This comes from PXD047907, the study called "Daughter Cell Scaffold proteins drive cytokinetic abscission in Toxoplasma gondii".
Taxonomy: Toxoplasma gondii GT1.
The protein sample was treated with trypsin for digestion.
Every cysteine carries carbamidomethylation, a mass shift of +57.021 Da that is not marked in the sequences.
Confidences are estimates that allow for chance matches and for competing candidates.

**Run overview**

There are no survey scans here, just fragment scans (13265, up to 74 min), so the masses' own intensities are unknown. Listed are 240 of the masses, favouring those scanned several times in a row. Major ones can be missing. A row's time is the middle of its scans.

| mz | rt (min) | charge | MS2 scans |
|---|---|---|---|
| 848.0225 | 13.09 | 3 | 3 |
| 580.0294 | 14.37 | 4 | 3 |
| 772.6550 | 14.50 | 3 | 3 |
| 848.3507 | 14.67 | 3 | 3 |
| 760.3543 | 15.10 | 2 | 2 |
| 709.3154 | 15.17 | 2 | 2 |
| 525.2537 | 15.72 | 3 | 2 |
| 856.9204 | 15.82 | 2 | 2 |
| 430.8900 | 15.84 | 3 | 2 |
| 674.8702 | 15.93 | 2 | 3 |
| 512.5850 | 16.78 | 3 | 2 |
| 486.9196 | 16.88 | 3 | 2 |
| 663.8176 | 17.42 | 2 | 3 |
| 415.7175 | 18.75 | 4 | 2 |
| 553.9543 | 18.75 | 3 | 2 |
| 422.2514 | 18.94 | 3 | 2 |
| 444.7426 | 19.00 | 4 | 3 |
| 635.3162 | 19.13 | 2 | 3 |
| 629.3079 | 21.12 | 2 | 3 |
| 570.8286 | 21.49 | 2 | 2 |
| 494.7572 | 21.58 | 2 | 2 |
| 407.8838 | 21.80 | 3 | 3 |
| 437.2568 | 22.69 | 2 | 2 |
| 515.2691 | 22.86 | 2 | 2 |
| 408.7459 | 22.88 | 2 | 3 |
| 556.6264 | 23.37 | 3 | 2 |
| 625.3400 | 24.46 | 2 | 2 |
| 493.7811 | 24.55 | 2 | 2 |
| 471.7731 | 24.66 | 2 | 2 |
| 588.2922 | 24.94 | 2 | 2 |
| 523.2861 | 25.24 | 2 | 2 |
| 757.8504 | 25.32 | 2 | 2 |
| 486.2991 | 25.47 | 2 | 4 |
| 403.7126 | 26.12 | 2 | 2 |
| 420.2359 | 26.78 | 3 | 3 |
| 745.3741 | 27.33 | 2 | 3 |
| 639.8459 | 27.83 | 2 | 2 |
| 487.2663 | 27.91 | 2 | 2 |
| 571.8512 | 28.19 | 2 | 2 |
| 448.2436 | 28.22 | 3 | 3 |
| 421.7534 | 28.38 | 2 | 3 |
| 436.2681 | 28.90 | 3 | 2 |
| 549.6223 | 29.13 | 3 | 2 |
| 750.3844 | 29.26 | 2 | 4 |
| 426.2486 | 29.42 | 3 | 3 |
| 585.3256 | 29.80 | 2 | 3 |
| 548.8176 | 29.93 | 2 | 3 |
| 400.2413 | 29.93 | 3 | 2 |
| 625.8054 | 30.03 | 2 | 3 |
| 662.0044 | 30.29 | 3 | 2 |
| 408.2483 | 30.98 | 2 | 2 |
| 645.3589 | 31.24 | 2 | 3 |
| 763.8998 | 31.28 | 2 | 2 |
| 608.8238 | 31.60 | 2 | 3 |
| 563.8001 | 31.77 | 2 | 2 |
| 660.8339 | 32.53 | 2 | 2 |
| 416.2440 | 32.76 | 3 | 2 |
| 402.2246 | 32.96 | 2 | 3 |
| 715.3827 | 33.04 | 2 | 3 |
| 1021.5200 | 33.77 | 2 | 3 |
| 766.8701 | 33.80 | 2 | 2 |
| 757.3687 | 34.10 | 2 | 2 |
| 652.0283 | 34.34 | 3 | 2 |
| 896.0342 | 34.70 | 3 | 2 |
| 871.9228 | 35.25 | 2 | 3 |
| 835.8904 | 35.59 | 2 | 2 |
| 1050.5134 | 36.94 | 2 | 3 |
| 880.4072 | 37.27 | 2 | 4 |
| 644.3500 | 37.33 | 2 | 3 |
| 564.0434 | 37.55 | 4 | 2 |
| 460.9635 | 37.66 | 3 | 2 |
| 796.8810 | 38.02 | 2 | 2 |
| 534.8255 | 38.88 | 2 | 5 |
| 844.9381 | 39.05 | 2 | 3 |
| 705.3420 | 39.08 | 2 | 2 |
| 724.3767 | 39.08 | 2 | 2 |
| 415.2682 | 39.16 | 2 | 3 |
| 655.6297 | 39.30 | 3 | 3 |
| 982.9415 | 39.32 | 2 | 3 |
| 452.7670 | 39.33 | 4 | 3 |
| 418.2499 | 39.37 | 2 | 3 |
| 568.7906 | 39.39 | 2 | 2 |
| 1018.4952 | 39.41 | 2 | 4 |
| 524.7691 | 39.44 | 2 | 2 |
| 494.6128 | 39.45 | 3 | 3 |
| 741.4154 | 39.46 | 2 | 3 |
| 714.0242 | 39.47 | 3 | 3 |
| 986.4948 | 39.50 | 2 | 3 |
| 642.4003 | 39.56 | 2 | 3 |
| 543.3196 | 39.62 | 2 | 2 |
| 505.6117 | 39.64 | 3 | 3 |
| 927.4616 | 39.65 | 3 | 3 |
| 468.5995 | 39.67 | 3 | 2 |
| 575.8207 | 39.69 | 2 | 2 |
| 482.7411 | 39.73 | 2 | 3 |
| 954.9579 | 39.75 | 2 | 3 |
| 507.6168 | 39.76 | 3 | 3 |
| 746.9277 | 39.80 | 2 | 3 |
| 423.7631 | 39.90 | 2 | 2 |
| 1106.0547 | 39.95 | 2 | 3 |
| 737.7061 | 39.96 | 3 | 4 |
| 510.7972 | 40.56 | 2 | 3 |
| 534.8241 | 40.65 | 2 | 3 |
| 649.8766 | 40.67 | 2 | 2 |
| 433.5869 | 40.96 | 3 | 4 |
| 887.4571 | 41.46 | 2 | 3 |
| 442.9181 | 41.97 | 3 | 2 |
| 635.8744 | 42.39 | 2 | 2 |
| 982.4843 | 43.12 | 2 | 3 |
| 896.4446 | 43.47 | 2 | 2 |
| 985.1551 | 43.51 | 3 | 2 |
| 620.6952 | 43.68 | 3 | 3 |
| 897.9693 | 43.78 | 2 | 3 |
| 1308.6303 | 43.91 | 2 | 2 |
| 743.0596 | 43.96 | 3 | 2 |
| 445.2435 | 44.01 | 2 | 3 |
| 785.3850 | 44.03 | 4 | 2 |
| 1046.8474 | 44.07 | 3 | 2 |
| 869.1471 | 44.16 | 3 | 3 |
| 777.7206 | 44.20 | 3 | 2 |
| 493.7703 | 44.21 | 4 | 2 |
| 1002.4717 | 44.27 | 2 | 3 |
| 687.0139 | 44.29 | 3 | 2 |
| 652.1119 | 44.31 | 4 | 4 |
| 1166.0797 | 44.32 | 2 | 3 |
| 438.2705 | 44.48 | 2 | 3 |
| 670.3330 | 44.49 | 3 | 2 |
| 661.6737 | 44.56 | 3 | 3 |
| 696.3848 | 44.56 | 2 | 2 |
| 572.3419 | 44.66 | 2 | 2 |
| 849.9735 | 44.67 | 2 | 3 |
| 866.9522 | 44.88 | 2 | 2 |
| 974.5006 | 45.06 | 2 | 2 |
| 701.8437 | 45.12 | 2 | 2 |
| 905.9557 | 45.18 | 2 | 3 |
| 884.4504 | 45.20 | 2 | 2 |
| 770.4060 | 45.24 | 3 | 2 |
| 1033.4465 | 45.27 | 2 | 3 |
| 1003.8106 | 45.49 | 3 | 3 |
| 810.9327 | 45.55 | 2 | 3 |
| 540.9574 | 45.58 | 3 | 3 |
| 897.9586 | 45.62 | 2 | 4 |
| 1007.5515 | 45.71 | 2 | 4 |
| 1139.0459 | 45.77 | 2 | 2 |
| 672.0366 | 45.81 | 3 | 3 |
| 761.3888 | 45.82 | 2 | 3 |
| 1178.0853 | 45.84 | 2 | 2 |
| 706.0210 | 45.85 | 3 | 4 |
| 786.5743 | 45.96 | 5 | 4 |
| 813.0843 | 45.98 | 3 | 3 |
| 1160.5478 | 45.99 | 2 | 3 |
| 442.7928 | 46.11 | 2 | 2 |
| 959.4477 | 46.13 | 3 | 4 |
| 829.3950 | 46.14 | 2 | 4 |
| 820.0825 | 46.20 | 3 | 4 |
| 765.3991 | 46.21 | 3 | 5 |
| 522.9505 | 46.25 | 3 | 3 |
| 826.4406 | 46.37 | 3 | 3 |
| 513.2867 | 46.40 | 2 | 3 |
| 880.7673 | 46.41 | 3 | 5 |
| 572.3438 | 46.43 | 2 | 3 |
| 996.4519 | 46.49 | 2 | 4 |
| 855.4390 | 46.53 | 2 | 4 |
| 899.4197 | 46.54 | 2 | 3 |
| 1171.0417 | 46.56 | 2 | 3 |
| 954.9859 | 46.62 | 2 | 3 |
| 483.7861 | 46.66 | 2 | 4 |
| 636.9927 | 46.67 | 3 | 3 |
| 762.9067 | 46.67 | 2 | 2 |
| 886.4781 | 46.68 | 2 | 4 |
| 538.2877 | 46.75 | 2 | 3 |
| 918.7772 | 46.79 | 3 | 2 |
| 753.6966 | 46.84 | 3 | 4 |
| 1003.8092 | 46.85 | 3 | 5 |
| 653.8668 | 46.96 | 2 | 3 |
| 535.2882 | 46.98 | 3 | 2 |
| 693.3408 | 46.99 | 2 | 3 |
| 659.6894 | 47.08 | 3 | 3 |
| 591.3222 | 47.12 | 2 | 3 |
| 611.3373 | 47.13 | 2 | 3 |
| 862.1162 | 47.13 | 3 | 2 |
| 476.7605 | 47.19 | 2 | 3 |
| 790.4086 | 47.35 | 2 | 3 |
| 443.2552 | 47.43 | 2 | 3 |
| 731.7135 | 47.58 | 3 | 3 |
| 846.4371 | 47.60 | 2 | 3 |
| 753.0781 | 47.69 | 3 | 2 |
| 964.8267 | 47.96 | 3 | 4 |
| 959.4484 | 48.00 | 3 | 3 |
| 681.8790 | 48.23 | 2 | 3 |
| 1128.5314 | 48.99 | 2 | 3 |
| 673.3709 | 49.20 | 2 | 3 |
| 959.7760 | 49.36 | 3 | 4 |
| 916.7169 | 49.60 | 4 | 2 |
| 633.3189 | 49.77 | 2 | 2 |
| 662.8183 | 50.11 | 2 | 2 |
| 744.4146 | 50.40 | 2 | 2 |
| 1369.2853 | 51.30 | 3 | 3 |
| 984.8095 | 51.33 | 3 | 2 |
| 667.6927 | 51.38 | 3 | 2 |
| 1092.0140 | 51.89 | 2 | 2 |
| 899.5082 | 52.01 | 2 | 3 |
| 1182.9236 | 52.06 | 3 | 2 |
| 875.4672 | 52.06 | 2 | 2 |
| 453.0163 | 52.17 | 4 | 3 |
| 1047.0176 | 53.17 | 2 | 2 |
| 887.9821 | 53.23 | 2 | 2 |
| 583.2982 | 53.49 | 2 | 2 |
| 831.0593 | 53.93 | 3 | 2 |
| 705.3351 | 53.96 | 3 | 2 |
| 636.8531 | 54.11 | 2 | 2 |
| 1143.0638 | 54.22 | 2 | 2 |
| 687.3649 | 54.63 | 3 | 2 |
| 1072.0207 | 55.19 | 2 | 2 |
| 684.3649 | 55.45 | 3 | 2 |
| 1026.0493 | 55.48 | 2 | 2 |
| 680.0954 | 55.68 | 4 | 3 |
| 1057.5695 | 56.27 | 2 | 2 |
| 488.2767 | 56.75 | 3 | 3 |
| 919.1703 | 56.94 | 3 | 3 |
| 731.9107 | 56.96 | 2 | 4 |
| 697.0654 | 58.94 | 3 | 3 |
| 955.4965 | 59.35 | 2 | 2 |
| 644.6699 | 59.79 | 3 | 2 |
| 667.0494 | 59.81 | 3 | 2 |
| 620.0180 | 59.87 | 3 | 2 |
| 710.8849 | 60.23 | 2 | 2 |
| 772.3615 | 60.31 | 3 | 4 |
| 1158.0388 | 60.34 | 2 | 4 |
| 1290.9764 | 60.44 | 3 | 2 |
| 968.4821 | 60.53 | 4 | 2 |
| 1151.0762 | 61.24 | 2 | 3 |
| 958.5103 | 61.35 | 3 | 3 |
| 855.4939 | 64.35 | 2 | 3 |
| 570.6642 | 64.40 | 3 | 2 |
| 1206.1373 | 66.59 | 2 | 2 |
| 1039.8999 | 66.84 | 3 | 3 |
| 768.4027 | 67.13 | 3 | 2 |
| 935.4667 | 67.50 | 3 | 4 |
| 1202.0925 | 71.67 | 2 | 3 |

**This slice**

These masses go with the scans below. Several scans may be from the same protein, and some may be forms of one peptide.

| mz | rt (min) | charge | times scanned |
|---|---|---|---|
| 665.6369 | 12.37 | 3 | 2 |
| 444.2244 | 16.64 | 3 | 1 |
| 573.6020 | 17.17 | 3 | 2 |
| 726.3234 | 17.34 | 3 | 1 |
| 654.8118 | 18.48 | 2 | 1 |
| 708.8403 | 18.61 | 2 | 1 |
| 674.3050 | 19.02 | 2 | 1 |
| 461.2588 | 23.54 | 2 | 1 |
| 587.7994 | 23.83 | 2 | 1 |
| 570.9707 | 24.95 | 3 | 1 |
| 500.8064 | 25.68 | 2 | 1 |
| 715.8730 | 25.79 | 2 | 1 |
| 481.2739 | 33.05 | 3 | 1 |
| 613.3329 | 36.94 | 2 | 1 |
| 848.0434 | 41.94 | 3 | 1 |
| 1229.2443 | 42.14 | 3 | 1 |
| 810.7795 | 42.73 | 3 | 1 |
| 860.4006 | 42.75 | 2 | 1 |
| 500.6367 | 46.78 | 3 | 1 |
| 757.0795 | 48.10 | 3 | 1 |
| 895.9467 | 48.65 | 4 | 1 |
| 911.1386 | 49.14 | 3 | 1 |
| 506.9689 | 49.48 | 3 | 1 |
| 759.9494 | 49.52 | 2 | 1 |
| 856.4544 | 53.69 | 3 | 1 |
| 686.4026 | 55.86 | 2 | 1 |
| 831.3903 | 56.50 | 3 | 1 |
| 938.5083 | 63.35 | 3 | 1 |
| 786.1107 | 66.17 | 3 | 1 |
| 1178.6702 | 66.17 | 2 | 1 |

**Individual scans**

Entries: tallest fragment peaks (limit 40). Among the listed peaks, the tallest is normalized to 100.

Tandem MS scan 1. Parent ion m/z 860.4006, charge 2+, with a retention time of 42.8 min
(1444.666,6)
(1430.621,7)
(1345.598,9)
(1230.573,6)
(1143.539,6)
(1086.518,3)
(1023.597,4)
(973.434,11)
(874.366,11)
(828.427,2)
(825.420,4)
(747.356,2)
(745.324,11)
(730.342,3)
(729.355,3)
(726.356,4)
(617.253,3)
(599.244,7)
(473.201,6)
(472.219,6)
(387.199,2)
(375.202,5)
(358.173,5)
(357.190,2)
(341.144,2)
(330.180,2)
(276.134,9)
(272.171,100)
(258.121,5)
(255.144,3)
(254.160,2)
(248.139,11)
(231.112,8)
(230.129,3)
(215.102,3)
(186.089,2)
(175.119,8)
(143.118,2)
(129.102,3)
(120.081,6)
Assigned peaks: {"immonium F": 120.08, "y1": 175.12, "VD internal": 215.10, "a2": 248.14, "y2-H2O": 254.16, "y2-NH3": 255.14, "b2-H2O": 258.12, "y2": 272.17, "b2": 276.13, "b3-H2O": 357.19, "b3-NH3": 358.17, "b3": 375.20, "y3": 387.20, "b4-H2O": 472.22, "b4-NH3": 473.20, "b6-NH3": 617.25, "b7-H2O": 729.36, "b7-NH3": 730.34, "y6": 745.32, "b8-H2O": 828.43, "y7": 874.37, "y8": 973.43, "y9": 1086.52, "y10": 1143.54, "y11": 1230.57, "y12": 1345.60, "b13-H2O": 1430.62, "y13": 1444.67}
Hits:
1. QFVDSGLVEGWDDPR, confident, 99%

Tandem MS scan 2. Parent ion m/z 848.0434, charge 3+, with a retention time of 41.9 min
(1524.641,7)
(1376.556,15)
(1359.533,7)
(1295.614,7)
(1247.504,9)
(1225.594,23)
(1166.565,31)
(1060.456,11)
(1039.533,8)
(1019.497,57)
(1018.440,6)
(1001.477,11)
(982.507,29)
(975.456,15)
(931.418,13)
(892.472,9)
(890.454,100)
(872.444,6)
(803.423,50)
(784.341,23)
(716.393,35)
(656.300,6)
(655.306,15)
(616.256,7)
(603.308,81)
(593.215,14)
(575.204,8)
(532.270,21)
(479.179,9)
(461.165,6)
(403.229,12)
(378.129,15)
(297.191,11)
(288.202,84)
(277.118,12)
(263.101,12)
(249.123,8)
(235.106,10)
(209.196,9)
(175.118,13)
Assigned peaks: {"y1": 175.12, "a2": 235.11, "EF-CO internal": 249.12, "b2": 263.10, "EF internal": 277.12, "y2": 288.20, "PAK internal": 297.19, "b3": 378.13, "y3": 403.23, "b4-H2O": 461.17, "b4": 479.18, "y4": 532.27, "b5-H2O": 575.20, "b5": 593.22, "y5": 603.31, "PAKEND internal": 655.31, "y6": 716.39, "y7": 803.42, "y8-H2O": 872.44, "y8": 890.45, "y17^2": 975.46, "y9-H2O": 1001.48, "b9": 1018.44, "y9": 1019.50, "y10": 1166.57, "b11": 1247.50, "y11": 1295.61, "b12-NH3": 1359.53, "b12": 1376.56}
Hits:
1. FDDTNPAKENDEFESSIAEDLR, confident, 99%

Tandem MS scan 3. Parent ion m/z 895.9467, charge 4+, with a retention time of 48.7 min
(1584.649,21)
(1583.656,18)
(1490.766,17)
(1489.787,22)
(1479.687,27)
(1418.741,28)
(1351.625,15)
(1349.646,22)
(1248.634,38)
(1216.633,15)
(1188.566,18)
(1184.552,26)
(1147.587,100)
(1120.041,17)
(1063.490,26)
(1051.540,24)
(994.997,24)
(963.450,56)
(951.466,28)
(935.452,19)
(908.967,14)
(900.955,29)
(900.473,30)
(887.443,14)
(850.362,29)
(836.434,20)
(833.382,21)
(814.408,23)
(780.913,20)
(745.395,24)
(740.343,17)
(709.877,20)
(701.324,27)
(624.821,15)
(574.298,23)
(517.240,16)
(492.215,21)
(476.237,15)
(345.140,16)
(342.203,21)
Assigned peaks: {"b3": 345.14, "y7^2": 476.24, "PQYQ internal": 517.24, "y9^2": 574.30, "y10^2": 624.82, "y5": 701.32, "y12^2": 709.88, "b12^2": 740.34, "y13^2": 745.40, "y14^2": 780.91, "y6": 814.41, "b13^2": 833.38, "y15-NH3^2": 836.43, "b7": 850.36, "y16^2": 908.97, "a8": 935.45, "y7": 951.47, "b8": 963.45, "y18^2": 1051.54, "y9": 1147.59, "b10": 1188.57, "y10": 1248.63, "b11": 1351.63, "y12": 1418.74, "b12": 1479.69, "y13": 1489.79}
Hits:
1. TNEYADRIPQYQWVQQAAGLTPVHIYEFSR, confident, 99%

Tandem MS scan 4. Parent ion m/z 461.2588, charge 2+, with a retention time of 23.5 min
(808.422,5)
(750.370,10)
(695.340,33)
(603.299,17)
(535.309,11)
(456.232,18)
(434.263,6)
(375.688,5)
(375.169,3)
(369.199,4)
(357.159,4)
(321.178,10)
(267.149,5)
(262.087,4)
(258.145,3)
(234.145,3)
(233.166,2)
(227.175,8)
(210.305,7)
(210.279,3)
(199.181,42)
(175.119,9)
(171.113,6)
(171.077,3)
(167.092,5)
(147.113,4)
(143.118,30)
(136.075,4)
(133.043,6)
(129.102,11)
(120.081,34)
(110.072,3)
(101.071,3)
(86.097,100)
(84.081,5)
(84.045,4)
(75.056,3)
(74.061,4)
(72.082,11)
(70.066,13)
Assigned peaks: {"immonium T": 74.06, "immonium K-NH3": 84.08, "immonium L/I": 86.10, "y1-H2O": 129.10, "immonium C(cam)": 133.04, "y1": 147.11, "a2": 199.18, "b2": 227.18, "y2": 234.15, "CT internal": 262.09, "y3": 321.18, "LCT-H2O internal": 357.16, "b3-H2O": 369.20, "LCT internal": 375.17, "y4": 434.26, "y5": 535.31, "y6": 695.34, "y7": 808.42}
Hits:
1. LLCTLSSK, confident, 99%

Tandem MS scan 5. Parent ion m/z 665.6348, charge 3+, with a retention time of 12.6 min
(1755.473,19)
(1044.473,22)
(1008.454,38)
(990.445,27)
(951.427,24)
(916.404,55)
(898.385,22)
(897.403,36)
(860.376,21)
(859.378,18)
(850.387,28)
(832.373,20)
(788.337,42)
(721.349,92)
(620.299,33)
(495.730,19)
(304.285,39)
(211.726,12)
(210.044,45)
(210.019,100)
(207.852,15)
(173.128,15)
Assigned peaks: {"y9-H2O^2": 495.73, "y5": 620.30, "y6": 721.35, "b8": 788.34, "y7-H2O": 832.37, "y7": 850.39, "b9": 859.38, "b18^2": 860.38, "b10-H2O": 898.39, "b10": 916.40, "y8": 951.43, "y9-H2O": 990.45, "y9": 1008.45, "b12": 1044.47}
Hits:
1. KGEETDAGAGAGTETSEQTR, probable, 90%

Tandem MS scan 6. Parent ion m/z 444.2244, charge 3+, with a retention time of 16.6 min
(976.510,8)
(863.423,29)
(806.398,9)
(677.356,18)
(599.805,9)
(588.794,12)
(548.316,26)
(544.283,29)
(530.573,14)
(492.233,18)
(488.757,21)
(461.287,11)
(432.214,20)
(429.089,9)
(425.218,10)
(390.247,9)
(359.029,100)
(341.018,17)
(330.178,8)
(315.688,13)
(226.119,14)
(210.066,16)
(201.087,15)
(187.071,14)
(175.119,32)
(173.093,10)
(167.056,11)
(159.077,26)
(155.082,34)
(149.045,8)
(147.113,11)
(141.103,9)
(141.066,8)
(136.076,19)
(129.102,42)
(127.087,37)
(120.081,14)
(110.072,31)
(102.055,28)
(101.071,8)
Assigned peaks: {"immonium E": 102.06, "a2": 127.09, "SA-H2O internal": 141.07, "b2": 155.08, "SA internal": 159.08, "AE-CO internal": 173.09, "y1": 175.12, "GE internal": 187.07, "AE internal": 201.09, "b3": 226.12, "y6-H2O^2": 330.18, "y3": 390.25, "y12^3": 425.22, "y8^2": 432.21, "y4": 461.29, "y9^2": 488.76, "y5": 548.32, "y11^2": 588.79, "y6": 677.36, "y7": 806.40, "y8": 863.42, "y9": 976.51}
Hits:
1. GPAELGEESASKR, confident, 99%

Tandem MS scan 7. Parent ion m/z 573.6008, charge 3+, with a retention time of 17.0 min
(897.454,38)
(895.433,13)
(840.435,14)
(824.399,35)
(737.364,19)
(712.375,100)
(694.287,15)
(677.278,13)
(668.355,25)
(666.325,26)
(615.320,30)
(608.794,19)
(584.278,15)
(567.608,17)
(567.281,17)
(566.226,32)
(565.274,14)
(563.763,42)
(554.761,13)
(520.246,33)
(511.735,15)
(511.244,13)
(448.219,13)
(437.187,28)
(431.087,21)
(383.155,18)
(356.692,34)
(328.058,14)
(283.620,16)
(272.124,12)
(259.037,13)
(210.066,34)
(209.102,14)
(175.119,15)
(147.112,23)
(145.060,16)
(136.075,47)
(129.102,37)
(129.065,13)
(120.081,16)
Assigned peaks: {"y1-H2O": 129.10, "y1": 147.11, "b2": 209.10, "b5^2": 283.62, "y6^2": 356.69, "b4": 437.19, "b5": 566.23, "y5": 615.32, "b6": 694.29, "y6": 712.38, "y8": 840.44, "y9": 897.45}
Hits:
1. HANNEQQGGAPPQGWK, probable, 90%

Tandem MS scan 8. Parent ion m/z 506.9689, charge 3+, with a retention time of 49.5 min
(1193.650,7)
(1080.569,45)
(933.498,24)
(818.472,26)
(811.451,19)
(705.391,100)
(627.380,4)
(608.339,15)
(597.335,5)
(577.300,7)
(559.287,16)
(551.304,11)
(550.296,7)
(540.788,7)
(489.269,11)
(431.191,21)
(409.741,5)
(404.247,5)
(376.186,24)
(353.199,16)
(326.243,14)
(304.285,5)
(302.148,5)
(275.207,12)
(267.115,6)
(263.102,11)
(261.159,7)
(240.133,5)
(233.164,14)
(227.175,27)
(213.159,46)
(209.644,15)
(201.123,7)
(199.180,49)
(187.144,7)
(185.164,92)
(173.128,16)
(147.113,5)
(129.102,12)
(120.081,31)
Assigned peaks: {"immonium F": 120.08, "y1-H2O": 129.10, "y1": 147.11, "a2": 185.16, "LL-CO internal": 199.18, "b2": 213.16, "LL internal": 227.18, "LF-CO internal": 233.16, "LF internal": 261.16, "FD internal": 263.10, "y2": 275.21, "PGF internal": 302.15, "b3": 326.24, "y6^2": 353.20, "LFD internal": 376.19, "y3": 404.25, "y7^2": 409.74, "PGFE internal": 431.19, "LLFD internal": 489.27, "y9^2": 540.79, "PGFEK internal": 559.29, "y10^2": 597.34, "y5": 608.34, "y6": 705.39, "y7": 818.47, "y8": 933.50, "y9": 1080.57, "y10": 1193.65}
Hits:
1. LVLLFDLPGFEKK, confident, 99%

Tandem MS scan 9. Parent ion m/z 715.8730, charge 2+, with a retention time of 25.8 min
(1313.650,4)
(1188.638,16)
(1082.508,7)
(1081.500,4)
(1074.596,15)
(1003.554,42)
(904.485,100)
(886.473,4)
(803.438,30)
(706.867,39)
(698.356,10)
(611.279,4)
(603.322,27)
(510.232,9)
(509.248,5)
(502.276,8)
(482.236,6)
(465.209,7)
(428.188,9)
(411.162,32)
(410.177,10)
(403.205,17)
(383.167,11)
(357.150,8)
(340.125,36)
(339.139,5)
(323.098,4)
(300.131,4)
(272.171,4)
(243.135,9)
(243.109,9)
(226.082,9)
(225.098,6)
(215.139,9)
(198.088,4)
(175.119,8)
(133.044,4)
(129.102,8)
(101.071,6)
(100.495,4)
Assigned peaks: {"a1": 101.07, "y1": 175.12, "IT internal": 215.14, "b2-H2O": 225.10, "b2-NH3": 226.08, "b2": 243.11, "NNA internal": 300.13, "b3-H2O": 339.14, "b3-NH3": 340.13, "b3": 357.15, "y4": 403.21, "b4-H2O": 410.18, "b4-NH3": 411.16, "b4": 428.19, "y5": 502.28, "b5-H2O": 509.25, "b5-NH3": 510.23, "y6": 603.32, "b6-NH3": 611.28, "precursor-H2O^2": 706.87, "y8": 803.44, "y9-H2O": 886.47, "y9": 904.49, "y10": 1003.55, "y11": 1074.60, "y12": 1188.64}
Hits:
1. QNNAVTSITVGGNR, confident, 99%

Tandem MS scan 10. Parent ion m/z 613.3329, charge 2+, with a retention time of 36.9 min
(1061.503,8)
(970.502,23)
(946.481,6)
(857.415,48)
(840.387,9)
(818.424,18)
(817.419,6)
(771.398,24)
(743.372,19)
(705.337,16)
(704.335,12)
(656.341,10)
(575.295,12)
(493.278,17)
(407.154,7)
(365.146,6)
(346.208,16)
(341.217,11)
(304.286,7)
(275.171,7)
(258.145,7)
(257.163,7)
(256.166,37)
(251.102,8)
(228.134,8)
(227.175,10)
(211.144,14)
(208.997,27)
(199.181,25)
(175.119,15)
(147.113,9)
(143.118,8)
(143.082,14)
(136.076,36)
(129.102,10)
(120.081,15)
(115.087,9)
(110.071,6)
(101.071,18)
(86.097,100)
Assigned peaks: {"immonium L/I": 86.10, "immonium Q": 101.07, "a2": 115.09, "immonium F": 120.08, "y1-H2O": 129.10, "immonium Y": 136.08, "b2": 143.08, "y1": 147.11, "LL-CO internal": 199.18, "LL internal": 227.18, "LN internal": 228.13, "SY internal": 251.10, "b3": 256.17, "y2-H2O": 257.16, "y2-NH3": 258.15, "y2": 275.17, "LLN internal": 341.22, "y3": 346.21, "NSY internal": 365.15, "y4": 493.28, "y5": 656.34, "y6": 743.37, "y7-NH3": 840.39, "y7": 857.42, "y8": 970.50}
Hits:
1. AALLNSYFAQK, confident, 99%
Apparently also in the isolation window: YDQLEWVDR (2+, m/z 612.29): y1 175.12, b3 407.15, y4 575.30, y5 704.34, y6 817.42

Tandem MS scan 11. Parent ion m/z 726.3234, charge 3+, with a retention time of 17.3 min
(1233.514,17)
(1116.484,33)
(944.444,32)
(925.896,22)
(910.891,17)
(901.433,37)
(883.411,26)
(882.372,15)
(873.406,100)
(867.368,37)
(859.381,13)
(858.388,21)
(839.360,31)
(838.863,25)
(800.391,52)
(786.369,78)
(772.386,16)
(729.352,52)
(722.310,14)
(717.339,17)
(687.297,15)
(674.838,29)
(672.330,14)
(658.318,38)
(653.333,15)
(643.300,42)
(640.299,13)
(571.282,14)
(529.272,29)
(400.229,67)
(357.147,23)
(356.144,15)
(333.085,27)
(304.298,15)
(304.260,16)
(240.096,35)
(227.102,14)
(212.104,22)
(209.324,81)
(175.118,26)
Assigned peaks: {"y1": 175.12, "EP internal": 227.10, "CGD internal": 333.09, "EEP internal": 356.14, "y3": 400.23, "y4": 529.27, "b5": 571.28, "y5-H2O": 640.30, "y5": 658.32, "b6": 672.33, "b14-H2O^2": 687.30, "b7": 729.35, "y7": 786.37, "b8": 800.39, "y8": 873.41, "b9": 901.43, "y9": 944.44, "y11": 1116.48, "b12": 1233.51}
Hits:
1. VRGEETGATCGDASGAEEPQR, confident, 99%

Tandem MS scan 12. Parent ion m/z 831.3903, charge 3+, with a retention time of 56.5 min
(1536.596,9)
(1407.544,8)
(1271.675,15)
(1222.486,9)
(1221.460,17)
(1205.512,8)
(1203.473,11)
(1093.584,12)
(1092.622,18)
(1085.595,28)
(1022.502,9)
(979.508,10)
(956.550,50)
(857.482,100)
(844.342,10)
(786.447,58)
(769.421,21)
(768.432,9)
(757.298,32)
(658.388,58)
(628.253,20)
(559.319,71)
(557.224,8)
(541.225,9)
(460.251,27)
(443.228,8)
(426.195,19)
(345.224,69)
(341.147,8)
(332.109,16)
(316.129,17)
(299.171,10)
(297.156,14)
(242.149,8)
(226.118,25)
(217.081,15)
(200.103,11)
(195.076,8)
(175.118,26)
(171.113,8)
Assigned peaks: {"VA internal": 171.11, "y1": 175.12, "QA internal": 200.10, "b2": 217.08, "PQ internal": 226.12, "PQA internal": 297.16, "VAQ internal": 299.17, "EW internal": 316.13, "b3": 332.11, "DPQ internal": 341.15, "y3": 345.22, "PQAE internal": 426.20, "y4-NH3": 443.23, "y4": 460.25, "b5": 557.22, "y5": 559.32, "b6": 628.25, "y6": 658.39, "b7": 757.30, "y7-H2O": 768.43, "y7-NH3": 769.42, "y7": 786.45, "y8": 857.48, "y9": 956.55, "y10": 1085.60, "b11-H2O": 1203.47, "y11": 1271.68, "b13": 1536.60}
Hits:
1. SEDPQAESFTEWEVAQVVDGLR, confident, 99%

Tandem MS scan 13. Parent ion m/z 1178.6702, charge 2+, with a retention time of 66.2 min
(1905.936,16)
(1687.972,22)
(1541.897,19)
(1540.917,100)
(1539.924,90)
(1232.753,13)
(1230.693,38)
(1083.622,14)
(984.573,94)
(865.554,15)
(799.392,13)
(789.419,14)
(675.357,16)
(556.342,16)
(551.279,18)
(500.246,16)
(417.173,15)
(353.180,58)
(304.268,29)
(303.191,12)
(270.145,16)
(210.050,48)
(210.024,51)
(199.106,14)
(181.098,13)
Assigned peaks: {"b6-H2O": 551.28, "PLVFV internal": 556.34, "y6": 675.36, "b8-H2O": 799.39, "y9": 984.57, "y10": 1083.62, "y11": 1230.69, "y14": 1539.92, "y14 M+1": 1540.92}
Hits:
1. DALPTATFPLVFVPVLGLEQTK, possible, 60%
2. anything else, possible, 40%

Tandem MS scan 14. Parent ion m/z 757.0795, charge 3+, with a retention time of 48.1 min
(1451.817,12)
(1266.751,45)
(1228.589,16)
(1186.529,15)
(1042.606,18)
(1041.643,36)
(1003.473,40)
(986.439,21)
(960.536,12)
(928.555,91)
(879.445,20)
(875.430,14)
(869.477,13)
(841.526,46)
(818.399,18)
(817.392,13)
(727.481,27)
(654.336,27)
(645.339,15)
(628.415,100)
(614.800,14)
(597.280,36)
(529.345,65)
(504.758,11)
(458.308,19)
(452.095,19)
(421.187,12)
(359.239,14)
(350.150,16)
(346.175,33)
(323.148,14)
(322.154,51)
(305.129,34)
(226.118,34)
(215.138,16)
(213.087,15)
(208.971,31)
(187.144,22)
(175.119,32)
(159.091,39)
Assigned peaks: {"immonium W": 159.09, "y1": 175.12, "QP internal": 226.12, "a2": 322.15, "HGQ internal": 323.15, "b2": 350.15, "y3": 359.24, "b3": 421.19, "y4": 458.31, "y5": 529.35, "b10^2": 614.80, "y6": 628.42, "y7": 727.48, "b6": 818.40, "y8": 841.53, "y9": 928.56, "y18^2": 960.54, "b8": 1003.47, "y10": 1041.64, "b10": 1228.59, "y12": 1266.75}
Hits:
1. WYAFIHGQPQISNVVAVALR, confident, 99%

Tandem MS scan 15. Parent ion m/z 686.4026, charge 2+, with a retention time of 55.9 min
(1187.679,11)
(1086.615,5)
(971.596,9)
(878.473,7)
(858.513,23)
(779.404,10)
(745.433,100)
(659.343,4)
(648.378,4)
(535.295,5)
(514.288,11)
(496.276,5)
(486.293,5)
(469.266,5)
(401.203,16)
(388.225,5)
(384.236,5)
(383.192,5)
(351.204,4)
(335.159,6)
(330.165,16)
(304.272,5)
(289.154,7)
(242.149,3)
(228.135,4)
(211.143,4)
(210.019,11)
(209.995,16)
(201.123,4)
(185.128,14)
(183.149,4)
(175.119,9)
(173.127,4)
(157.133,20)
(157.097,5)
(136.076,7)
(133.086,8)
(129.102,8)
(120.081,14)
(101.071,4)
Assigned peaks: {"immonium F": 120.08, "a2": 157.13, "y1": 175.12, "LP-CO internal": 183.15, "b2": 185.13, "LP internal": 211.14, "ITD internal": 330.17, "b4-H2O": 383.19, "y3": 388.23, "b4": 401.20, "a5": 486.29, "b5-H2O": 496.28, "b5": 514.29, "y4": 535.30, "y5": 648.38, "y6": 745.43, "y7": 858.51, "y8": 971.60, "y9": 1086.62, "y10": 1187.68}
Hits:
1. AITDLLPLFVNR, confident, 99%

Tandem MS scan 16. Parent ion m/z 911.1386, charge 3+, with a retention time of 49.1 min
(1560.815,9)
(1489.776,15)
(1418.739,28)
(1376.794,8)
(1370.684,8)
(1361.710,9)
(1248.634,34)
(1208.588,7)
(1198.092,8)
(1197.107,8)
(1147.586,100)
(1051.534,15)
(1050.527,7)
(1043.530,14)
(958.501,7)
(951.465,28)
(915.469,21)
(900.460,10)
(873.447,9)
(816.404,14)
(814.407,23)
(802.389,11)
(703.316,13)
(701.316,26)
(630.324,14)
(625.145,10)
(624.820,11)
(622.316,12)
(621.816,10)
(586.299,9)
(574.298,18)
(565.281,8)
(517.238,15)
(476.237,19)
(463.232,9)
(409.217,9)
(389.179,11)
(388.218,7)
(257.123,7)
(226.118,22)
Compared with scan 3, this peptide measures about 849.36 Da lighter. Recurring here: scan 3's y7^2, y9, y9^2, y10, y10^2, y12, y13 and y18^2. Shifted by that mass: that scan's b12 to 630.32 (b5 here).
Assigned peaks: {"PQ internal": 226.12, "QQ internal": 257.12, "PQY internal": 389.18, "y3": 409.22, "y7^2": 476.24, "PQYQ internal": 517.24, "y9^2": 574.30, "y10^2": 624.82, "b5": 630.32, "y5": 701.32, "PQYQW internal": 703.32, "PQYQWV internal": 802.39, "y6": 814.41, "b6": 816.40, "y22^3": 873.45, "y16-NH3^2": 900.46, "b7": 915.47, "y7": 951.47, "y17^2": 958.50, "b8": 1043.53, "y8": 1050.53, "y18^2": 1051.53, "y9": 1147.59, "y20^2": 1197.11, "y10": 1248.63, "y11": 1361.71, "b12": 1370.68, "y12": 1418.74, "y13": 1489.78, "y14": 1560.82}
Hits:
1. IPQYQWVQQAAGLTPVHIYEFSR, confident, 98%

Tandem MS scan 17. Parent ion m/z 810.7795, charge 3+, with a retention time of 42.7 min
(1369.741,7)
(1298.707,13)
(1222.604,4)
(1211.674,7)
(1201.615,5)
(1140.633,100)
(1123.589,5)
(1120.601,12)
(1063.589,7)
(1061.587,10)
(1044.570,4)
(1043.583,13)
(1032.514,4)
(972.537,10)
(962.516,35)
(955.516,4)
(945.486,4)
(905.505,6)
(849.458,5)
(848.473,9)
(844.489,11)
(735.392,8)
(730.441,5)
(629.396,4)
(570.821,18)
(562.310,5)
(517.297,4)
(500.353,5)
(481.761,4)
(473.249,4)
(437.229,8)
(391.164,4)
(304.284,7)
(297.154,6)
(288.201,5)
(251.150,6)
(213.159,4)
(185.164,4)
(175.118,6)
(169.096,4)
Assigned peaks: {"AP internal": 169.10, "y1": 175.12, "LV-CO internal": 185.16, "LV internal": 213.16, "b2": 251.15, "y2": 288.20, "PAQ internal": 297.15, "b3": 437.23, "b9-NH3^2": 473.25, "b9^2": 481.76, "y4": 500.35, "y10-NH3^2": 562.31, "y10^2": 570.82, "y5": 629.40, "y6": 730.44, "b6": 735.39, "y7": 844.49, "b7": 848.47, "b8": 905.51, "b9-NH3": 945.49, "y8-NH3": 955.52, "b9": 962.52, "y8": 972.54, "y9": 1043.58, "b10-NH3": 1044.57, "b10": 1061.59, "y10": 1140.63, "y11": 1211.67, "y12": 1298.71, "y13": 1369.74}
Hits:
1. LHWLANLGGVASAPAQNTELVLR, confident, 99%

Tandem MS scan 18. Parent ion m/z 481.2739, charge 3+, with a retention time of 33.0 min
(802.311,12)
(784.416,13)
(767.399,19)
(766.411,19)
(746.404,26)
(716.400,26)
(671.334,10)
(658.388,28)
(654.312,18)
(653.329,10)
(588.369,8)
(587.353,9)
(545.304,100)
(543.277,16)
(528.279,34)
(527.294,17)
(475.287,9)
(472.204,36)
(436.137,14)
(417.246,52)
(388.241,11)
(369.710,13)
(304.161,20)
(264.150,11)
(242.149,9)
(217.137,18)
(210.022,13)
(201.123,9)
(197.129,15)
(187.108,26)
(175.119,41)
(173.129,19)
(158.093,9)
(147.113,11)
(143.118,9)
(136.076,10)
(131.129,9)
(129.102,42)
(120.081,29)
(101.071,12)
Assigned peaks: {"a1": 101.07, "y1-NH3": 158.09, "y1": 175.12, "b2": 242.15, "y4-H2O^2": 264.15, "y2": 304.16, "y3": 417.25, "y4-H2O": 527.29, "y4-NH3": 528.28, "y4": 545.30, "b6-H2O": 653.33, "b6-NH3": 654.31, "y5": 658.39, "b6": 671.33, "b7-H2O": 766.41, "b7-NH3": 767.40, "b7": 784.42}
Hits:
1. QLKEGDLLQLER, confident, 99%

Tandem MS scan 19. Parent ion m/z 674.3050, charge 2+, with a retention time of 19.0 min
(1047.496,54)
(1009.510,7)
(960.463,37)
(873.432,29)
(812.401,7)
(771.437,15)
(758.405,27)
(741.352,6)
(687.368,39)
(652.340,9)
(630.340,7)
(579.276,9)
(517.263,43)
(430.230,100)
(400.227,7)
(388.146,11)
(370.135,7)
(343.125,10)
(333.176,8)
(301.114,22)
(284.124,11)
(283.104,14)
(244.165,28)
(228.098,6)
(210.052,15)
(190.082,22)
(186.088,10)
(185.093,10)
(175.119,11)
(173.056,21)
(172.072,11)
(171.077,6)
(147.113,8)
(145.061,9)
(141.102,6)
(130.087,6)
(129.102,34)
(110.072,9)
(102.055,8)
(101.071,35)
Assigned peaks: {"immonium Q": 101.07, "immonium E": 102.06, "y1-H2O": 129.10, "y1-NH3": 130.09, "a2": 145.06, "y1": 147.11, "b2": 173.06, "SP internal": 185.09, "GQ internal": 186.09, "b3-H2O": 283.10, "PGE internal": 284.12, "b3": 301.11, "y3": 333.18, "b4-H2O": 370.14, "b4": 388.15, "y4": 430.23, "y5": 517.26, "y12-H2O^2": 579.28, "y6": 630.34, "y7": 687.37, "y8": 758.41, "y9": 873.43, "y10": 960.46, "y11": 1047.50}
Hits:
1. DGQSSDAGLSPGEK, confident, 99%

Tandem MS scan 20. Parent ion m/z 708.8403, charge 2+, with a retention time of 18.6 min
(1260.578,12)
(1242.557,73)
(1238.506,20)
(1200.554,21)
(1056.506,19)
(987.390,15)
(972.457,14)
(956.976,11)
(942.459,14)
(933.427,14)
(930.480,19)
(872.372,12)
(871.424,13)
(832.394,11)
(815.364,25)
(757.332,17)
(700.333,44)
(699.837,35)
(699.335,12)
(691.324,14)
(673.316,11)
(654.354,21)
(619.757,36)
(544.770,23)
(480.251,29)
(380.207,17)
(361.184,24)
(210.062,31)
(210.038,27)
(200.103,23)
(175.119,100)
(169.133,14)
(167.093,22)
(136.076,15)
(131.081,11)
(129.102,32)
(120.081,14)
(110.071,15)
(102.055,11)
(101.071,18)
Assigned peaks: nothing assigned
Hits: unidentified

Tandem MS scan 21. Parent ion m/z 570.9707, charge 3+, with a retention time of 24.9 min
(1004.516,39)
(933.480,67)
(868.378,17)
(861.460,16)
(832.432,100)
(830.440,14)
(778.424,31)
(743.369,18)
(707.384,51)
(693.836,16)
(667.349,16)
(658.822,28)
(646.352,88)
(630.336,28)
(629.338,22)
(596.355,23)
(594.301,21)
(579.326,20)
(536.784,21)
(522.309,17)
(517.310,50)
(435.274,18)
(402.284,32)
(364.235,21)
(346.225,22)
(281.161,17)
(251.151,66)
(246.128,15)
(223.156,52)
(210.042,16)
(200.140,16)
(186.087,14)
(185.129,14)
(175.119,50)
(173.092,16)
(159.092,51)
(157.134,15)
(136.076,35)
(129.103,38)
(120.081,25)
Assigned peaks: {"IA-CO internal": 157.13, "immonium W": 159.09, "AT internal": 173.09, "y1": 175.12, "IA internal": 185.13, "GQ internal": 186.09, "a2": 223.16, "b2": 251.15, "b6-H2O^2": 281.16, "b3-H2O": 346.23, "b3": 364.24, "y3": 402.28, "b4": 435.27, "y4": 517.31, "b5": 522.31, "b6": 579.33, "y5": 646.35, "b7": 707.38, "b8": 778.42, "y6": 832.43, "b9-H2O": 861.46, "y7": 933.48, "y8": 1004.52}
Hits:
1. HLIASGQATWEDVKR, confident, 99%

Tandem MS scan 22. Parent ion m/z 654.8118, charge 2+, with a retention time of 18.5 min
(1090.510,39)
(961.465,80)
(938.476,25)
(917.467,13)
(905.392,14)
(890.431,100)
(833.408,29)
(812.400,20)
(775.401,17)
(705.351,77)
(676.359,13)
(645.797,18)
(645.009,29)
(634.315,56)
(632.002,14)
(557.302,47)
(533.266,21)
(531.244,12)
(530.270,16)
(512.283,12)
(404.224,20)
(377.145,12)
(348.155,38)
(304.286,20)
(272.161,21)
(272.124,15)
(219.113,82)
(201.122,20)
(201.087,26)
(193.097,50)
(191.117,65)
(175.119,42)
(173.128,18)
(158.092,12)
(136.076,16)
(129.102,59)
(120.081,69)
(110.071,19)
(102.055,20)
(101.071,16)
Assigned peaks: {"immonium Q": 101.07, "immonium E": 102.06, "immonium F": 120.08, "y1-NH3": 158.09, "y1": 175.12, "a2": 191.12, "AE internal": 201.09, "b2": 219.11, "AEA internal": 272.12, "b3": 348.16, "y3": 404.22, "y4": 533.27, "y5": 634.32, "y6": 705.35, "y7": 833.41, "y8": 890.43, "b9": 905.39, "y9": 961.47, "y10": 1090.51}
Hits:
1. FAEAGQATETQR, confident, 99%

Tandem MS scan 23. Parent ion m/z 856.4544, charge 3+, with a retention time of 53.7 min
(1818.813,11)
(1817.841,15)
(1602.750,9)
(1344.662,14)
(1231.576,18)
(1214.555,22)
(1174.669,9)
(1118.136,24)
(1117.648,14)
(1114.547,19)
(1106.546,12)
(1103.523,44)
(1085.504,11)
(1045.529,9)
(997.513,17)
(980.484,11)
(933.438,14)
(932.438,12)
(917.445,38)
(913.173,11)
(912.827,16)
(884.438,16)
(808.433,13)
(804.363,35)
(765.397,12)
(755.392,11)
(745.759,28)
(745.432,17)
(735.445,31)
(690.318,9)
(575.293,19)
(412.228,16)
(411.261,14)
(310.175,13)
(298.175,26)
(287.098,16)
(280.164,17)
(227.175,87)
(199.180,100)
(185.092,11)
Assigned peaks: {"PS internal": 185.09, "a2": 199.18, "b2": 227.18, "LPS-H2O internal": 280.16, "LPS internal": 298.18, "ILPS internal": 411.26, "y3": 412.23, "y4": 575.29, "y5": 690.32, "y6": 804.36, "y7": 917.45, "y8-H2O": 1085.50, "y8": 1103.52, "y18^2": 1114.55, "y9-NH3": 1214.56, "y9": 1231.58, "y10": 1344.66, "y12": 1602.75, "y14": 1817.84}
Hits:
1. LILPSLLTNEEIQWLNDYHQK, confident, 99%

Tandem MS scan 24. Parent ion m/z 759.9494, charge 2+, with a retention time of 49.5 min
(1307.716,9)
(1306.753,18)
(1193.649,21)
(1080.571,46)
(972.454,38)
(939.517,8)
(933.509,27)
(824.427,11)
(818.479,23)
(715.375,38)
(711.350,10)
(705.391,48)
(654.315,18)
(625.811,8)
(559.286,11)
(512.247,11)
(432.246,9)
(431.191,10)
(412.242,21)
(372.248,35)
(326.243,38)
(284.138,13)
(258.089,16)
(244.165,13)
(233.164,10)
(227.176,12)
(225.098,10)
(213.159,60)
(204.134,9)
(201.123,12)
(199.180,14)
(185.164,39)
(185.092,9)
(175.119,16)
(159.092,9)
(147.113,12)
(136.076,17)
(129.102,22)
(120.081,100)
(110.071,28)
Same neutral mass as scan 8, in a different charge state and at about the same time. The peaks in common include that scan's b2, b3, y1, y6, y7, y8, y9 and y10.
Assigned peaks: {"immonium F": 120.08, "y1-H2O": 129.10, "y1": 147.11, "a2": 185.16, "LL-CO internal": 199.18, "b2": 213.16, "LL internal": 227.18, "b3": 326.24, "PGFE internal": 431.19, "PGFEK internal": 559.29, "y6": 705.39, "y7": 818.48, "y8": 933.51, "y9": 1080.57, "y10": 1193.65, "y11": 1306.75}
Hits:
1. LVLLFDLPGFEKK, confident, 99%

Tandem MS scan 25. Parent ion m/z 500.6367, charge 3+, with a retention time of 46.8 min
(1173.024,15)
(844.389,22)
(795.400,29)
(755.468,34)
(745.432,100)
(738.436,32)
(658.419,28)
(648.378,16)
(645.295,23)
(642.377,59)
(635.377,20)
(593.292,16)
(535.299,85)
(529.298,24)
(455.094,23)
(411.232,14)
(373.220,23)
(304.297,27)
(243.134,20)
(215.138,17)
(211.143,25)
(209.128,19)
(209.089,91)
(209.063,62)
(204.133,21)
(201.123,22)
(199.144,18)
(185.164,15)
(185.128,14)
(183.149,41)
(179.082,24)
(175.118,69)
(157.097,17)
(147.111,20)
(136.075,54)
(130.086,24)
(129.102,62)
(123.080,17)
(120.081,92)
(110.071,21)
Against scan 15, the neutral mass is about 128.10 Da heavier. Recurring here: that scan's y1, y4, y5 and y6. Moved by the same mass: that scan's b4 to 529.30 (b5 here), b5 to 642.38 (b6 here).
Assigned peaks: {"immonium F": 120.08, "y1": 175.12, "y6^2": 373.22, "b5": 529.30, "y4": 535.30, "b6": 642.38, "y5": 648.38, "b7-NH3": 738.44, "y6": 745.43, "b7": 755.47}
Hits:
1. KAITDLLPLFVNR, confident, 99%

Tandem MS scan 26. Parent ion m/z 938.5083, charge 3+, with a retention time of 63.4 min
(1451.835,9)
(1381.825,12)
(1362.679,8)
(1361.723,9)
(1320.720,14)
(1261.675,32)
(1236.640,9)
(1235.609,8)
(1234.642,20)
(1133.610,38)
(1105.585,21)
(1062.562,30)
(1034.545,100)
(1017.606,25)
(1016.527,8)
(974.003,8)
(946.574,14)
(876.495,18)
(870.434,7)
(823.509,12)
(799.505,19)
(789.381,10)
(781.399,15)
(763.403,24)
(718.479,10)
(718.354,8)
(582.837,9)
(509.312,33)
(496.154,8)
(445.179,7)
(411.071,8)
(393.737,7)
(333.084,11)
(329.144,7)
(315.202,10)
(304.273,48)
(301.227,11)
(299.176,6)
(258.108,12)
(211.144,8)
Assigned peaks: {"b2": 211.14, "QE internal": 258.11, "QEA internal": 329.14, "y7-H2O": 763.40, "y7": 781.40, "b8": 799.51, "b9": 946.57, "y10-H2O": 1016.53, "b10": 1017.61, "y10": 1034.55, "y11": 1105.59, "y12": 1234.64, "b13-H2O": 1320.72, "y13": 1362.68, "b14": 1451.84}
Hits:
1. LPAPPPLLFAFSSLQEAPGVSEFATVK, probable, 90%

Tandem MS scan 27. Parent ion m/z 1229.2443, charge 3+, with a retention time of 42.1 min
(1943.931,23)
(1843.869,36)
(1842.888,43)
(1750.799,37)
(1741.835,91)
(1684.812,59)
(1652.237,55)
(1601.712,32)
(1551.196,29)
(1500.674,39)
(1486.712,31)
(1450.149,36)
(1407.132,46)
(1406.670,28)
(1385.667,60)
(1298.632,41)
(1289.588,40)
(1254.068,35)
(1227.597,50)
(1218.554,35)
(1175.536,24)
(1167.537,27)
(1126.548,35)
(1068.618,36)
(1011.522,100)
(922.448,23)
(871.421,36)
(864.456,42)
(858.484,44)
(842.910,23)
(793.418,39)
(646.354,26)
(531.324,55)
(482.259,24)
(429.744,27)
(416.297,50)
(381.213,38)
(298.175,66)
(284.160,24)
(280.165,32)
Assigned peaks: {"PVT-H2O internal": 280.17, "b3": 284.16, "PVT internal": 298.18, "y3": 416.30, "y4": 531.32, "y5": 646.35, "y6": 793.42, "y15^2": 842.91, "y7": 864.46, "y16^2": 871.42, "y8": 1011.52, "y9": 1126.55, "y23^2": 1218.55, "y10": 1227.60, "y24^2": 1254.07, "y25^2": 1289.59, "y11": 1298.63, "y12": 1385.67, "b15-H2O": 1406.67, "y28^2": 1450.15, "y13": 1486.71, "y29^2": 1500.67, "y30^2": 1551.20, "y31^2": 1601.71, "y32^2": 1652.24, "y15": 1684.81, "y16": 1741.84, "y17": 1842.89, "y18": 1943.93}
Hits:
1. SVPVTTTTSSFAASSCGTTTGPTTSATDFAFDDLKR, confident, 99%

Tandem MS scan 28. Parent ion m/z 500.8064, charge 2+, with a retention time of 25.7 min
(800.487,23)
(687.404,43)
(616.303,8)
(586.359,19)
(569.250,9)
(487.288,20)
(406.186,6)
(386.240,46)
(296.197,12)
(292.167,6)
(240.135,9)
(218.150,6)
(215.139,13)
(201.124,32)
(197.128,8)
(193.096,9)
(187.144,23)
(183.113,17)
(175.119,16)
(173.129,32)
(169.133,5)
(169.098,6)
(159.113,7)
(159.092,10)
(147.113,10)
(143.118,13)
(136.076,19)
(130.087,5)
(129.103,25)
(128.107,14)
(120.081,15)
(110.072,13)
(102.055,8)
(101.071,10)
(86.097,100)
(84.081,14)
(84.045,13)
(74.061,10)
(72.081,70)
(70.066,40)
Assigned peaks: {"immonium P": 70.07, "immonium V": 72.08, "immonium T": 74.06, "immonium K-NH3": 84.08, "immonium L/I": 86.10, "y1-H2O": 129.10, "y1-NH3": 130.09, "y1": 147.11, "PA internal": 169.10, "a2": 173.13, "b2-H2O": 183.11, "TL-CO internal": 187.14, "TL-H2O internal": 197.13, "b2": 201.12, "TL internal": 215.14, "y2": 218.15, "PAA internal": 240.14, "b3-H2O": 296.20, "y4": 386.24, "y5": 487.29, "y6": 586.36, "y7": 687.40, "y8": 800.49}
Hits:
1. VTLTVTPAAK, confident, 99%

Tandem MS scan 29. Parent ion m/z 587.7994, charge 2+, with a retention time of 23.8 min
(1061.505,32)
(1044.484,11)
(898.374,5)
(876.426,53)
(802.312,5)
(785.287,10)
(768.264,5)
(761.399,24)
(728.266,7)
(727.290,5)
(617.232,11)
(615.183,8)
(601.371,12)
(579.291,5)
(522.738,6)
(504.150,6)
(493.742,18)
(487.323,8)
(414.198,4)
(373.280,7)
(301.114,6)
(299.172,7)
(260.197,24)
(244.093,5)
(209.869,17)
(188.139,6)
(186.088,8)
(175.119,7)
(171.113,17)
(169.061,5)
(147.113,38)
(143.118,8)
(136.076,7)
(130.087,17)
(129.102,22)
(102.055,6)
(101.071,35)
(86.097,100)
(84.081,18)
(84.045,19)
Assigned peaks: {"immonium Q-NH3": 84.05, "immonium K-NH3": 84.08, "immonium L/I": 86.10, "immonium Q": 101.07, "y1-H2O": 129.10, "y1-NH3": 130.09, "a2": 143.12, "y1": 147.11, "b2": 171.11, "GQ internal": 186.09, "QD internal": 244.09, "y2": 260.20, "b3": 299.17, "GQD internal": 301.11, "y3": 373.28, "b4": 414.20, "y4": 487.32, "y8-H2O^2": 493.74, "DCNN internal": 504.15, "y9-NH3^2": 522.74, "precursor-NH3^2": 579.29, "y5": 601.37, "y6": 761.40, "b7-NH3": 785.29, "b7": 802.31, "y7": 876.43, "b8-NH3": 898.37, "y9-NH3": 1044.48, "y9": 1061.51}
Hits:
1. LGQDCNNIIK, confident, 99%

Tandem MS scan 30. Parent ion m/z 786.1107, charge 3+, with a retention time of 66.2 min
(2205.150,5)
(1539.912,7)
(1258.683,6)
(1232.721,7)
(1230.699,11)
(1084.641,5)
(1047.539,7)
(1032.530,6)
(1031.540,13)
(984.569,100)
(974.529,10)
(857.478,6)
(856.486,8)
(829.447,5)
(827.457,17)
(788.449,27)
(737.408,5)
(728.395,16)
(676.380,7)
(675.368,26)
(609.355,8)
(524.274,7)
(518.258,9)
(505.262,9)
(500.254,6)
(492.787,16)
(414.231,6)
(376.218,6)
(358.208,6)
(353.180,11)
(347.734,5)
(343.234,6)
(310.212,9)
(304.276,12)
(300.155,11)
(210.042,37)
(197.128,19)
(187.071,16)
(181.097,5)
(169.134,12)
Assigned peaks: {"VP-CO internal": 169.13, "b2": 187.07, "VP internal": 197.13, "b3": 300.16, "PLV internal": 310.21, "y3-H2O": 358.21, "y3": 376.22, "y9^2": 492.79, "y4": 505.26, "PTATF internal": 518.26, "PVLGLE internal": 609.36, "y6": 675.37, "y7": 788.45, "y9": 984.57, "y11": 1230.70, "y14": 1539.91}
Hits:
1. DALPTATFPLVFVPVLGLEQTK, probable, 90%

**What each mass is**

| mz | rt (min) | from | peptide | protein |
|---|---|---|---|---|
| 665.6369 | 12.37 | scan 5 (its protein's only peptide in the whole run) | KGEETDAGAGAGTETSEQTR | ethanolamine-phosphate cytidylyltransferase (S7UT77) (rests on one peptide) |
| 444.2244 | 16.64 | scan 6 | GPAELGEESASKR | Putative autophagy-related cysteine peptidase atg4 (S7UTT2) |
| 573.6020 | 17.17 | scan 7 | HANNEQQGGAPPQGWK | glutamate--tRNA ligase (S7WDQ1) |
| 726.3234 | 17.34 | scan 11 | VRGEETGATCGDASGAEEPQR | Putative autophagy-related cysteine peptidase atg4 (S7UTT2) |
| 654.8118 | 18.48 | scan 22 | FAEAGQATETQR | Putative autophagy-related cysteine peptidase atg4 (S7UTT2) |
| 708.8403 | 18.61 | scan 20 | unassigned | - |
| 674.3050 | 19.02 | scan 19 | DGQSSDAGLSPGEK | Creatinase domain-containing protein (S7UYL7) |
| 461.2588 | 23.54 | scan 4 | LLCTLSSK | glutamate--tRNA ligase (S7WDQ1) |
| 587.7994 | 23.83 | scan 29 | LGQDCNNIIK | Heat shock protein HSP29 (A0A125YQI3) |
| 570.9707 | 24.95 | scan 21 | HLIASGQATWEDVKR | Heat shock protein HSP29 (A0A125YQI3) |
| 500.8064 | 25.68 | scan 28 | VTLTVTPAAK | Creatinase domain-containing protein (S7UYL7) |
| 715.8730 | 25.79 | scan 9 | QNNAVTSITVGGNR | Creatinase domain-containing protein (S7UYL7) |
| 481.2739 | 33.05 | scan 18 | QLKEGDLLQLER | glutamate--tRNA ligase (S7WDQ1) |
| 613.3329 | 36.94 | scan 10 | AALLNSYFAQK | glutamate--tRNA ligase (S7WDQ1) |
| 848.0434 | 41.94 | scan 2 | FDDTNPAKENDEFESSIAEDLR | glutamate--tRNA ligase (S7WDQ1) |
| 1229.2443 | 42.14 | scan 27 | SVPVTTTTSSFAASSCGTTTGPTTSATDFAFDDLKR | Heat shock protein HSP29 (A0A125YQI3) |
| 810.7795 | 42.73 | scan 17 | LHWLANLGGVASAPAQNTELVLR | glutamate--tRNA ligase (S7WDQ1) |
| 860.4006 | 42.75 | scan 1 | QFVDSGLVEGWDDPR | glutamate--tRNA ligase (S7WDQ1) |
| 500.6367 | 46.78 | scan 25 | KAITDLLPLFVNR | Poly(A)-specific ribonuclease PARN (S7WCM4) |
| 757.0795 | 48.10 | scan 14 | WYAFIHGQPQISNVVAVALR | glutamate--tRNA ligase (S7WDQ1) |
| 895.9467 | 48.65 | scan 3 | TNEYADRIPQYQWVQQAAGLTPVHIYEFSR | glutamate--tRNA ligase (S7WDQ1) |
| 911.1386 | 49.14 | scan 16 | IPQYQWVQQAAGLTPVHIYEFSR | glutamate--tRNA ligase (S7WDQ1) |
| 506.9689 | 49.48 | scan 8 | LVLLFDLPGFEKK | Heat shock protein HSP29 (A0A125YQI3) |
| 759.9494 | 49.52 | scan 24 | LVLLFDLPGFEKK | Heat shock protein HSP29 (A0A125YQI3) |
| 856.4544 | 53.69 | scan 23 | LILPSLLTNEEIQWLNDYHQK | Creatinase domain-containing protein (S7UYL7) |
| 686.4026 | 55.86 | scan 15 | AITDLLPLFVNR | Poly(A)-specific ribonuclease PARN (S7WCM4) |
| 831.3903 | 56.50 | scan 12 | SEDPQAESFTEWEVAQVVDGLR | Creatinase domain-containing protein (S7UYL7) |
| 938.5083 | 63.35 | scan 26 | LPAPPPLLFAFSSLQEAPGVSEFATVK | Diphthine--ammonia ligase (S7WAM4) |
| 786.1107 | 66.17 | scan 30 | DALPTATFPLVFVPVLGLEQTK | Diphthine--ammonia ligase (S7WAM4) |
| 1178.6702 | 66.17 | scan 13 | DALPTATFPLVFVPVLGLEQTK (uncertain) | Diphthine--ammonia ligase (S7WAM4), if the peptide is right |

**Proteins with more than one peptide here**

- Scans 1, 2, 3, 4, 7, 10, 14, 16, 17 and 18: 10 peptides of glutamate--tRNA ligase (TGGT1_263870, S7WDQ1). These scans cover residues 115-122, 197-212, 221-240, 316-326, 335-356, 496-525, 540-554, 708-730 and 770-781 of its 828 residues.
- Scans 6, 11 and 22: 3 peptides of Putative autophagy-related cysteine peptidase atg4 (TGGT1_206450, S7UTT2). These scans cover residues 1235-1246, 1863-1875 and 2198-2218 of its 3753 residues.
- Scans 8, 21, 24, 27 and 29: 4 peptides of Heat shock protein HSP29 (TGGT1_289600, A0A125YQI3). These scans cover residues 36-71, 88-102, 175-187 and 212-221 of its 272 residues.
- Scans 9, 12, 19, 23 and 28: 5 peptides of Creatinase domain-containing protein (TGGT1_261600, S7UYL7). These scans cover residues 166-179, 544-553, 588-609, 814-834 and 849-862 of its 886 residues.
- Scans 15 and 25: 2 peptides of Poly(A)-specific ribonuclease PARN (TGGT1_233930, S7WCM4). These scans cover residues 876-888 of its 992 residues.
- Scans 26 and 30: 2 peptides of Diphthine--ammonia ligase (TGGT1_202850, S7WAM4). These scans cover residues 1256-1282 and 1873-1894 of its 1916 residues. Scan 13 may belong here too.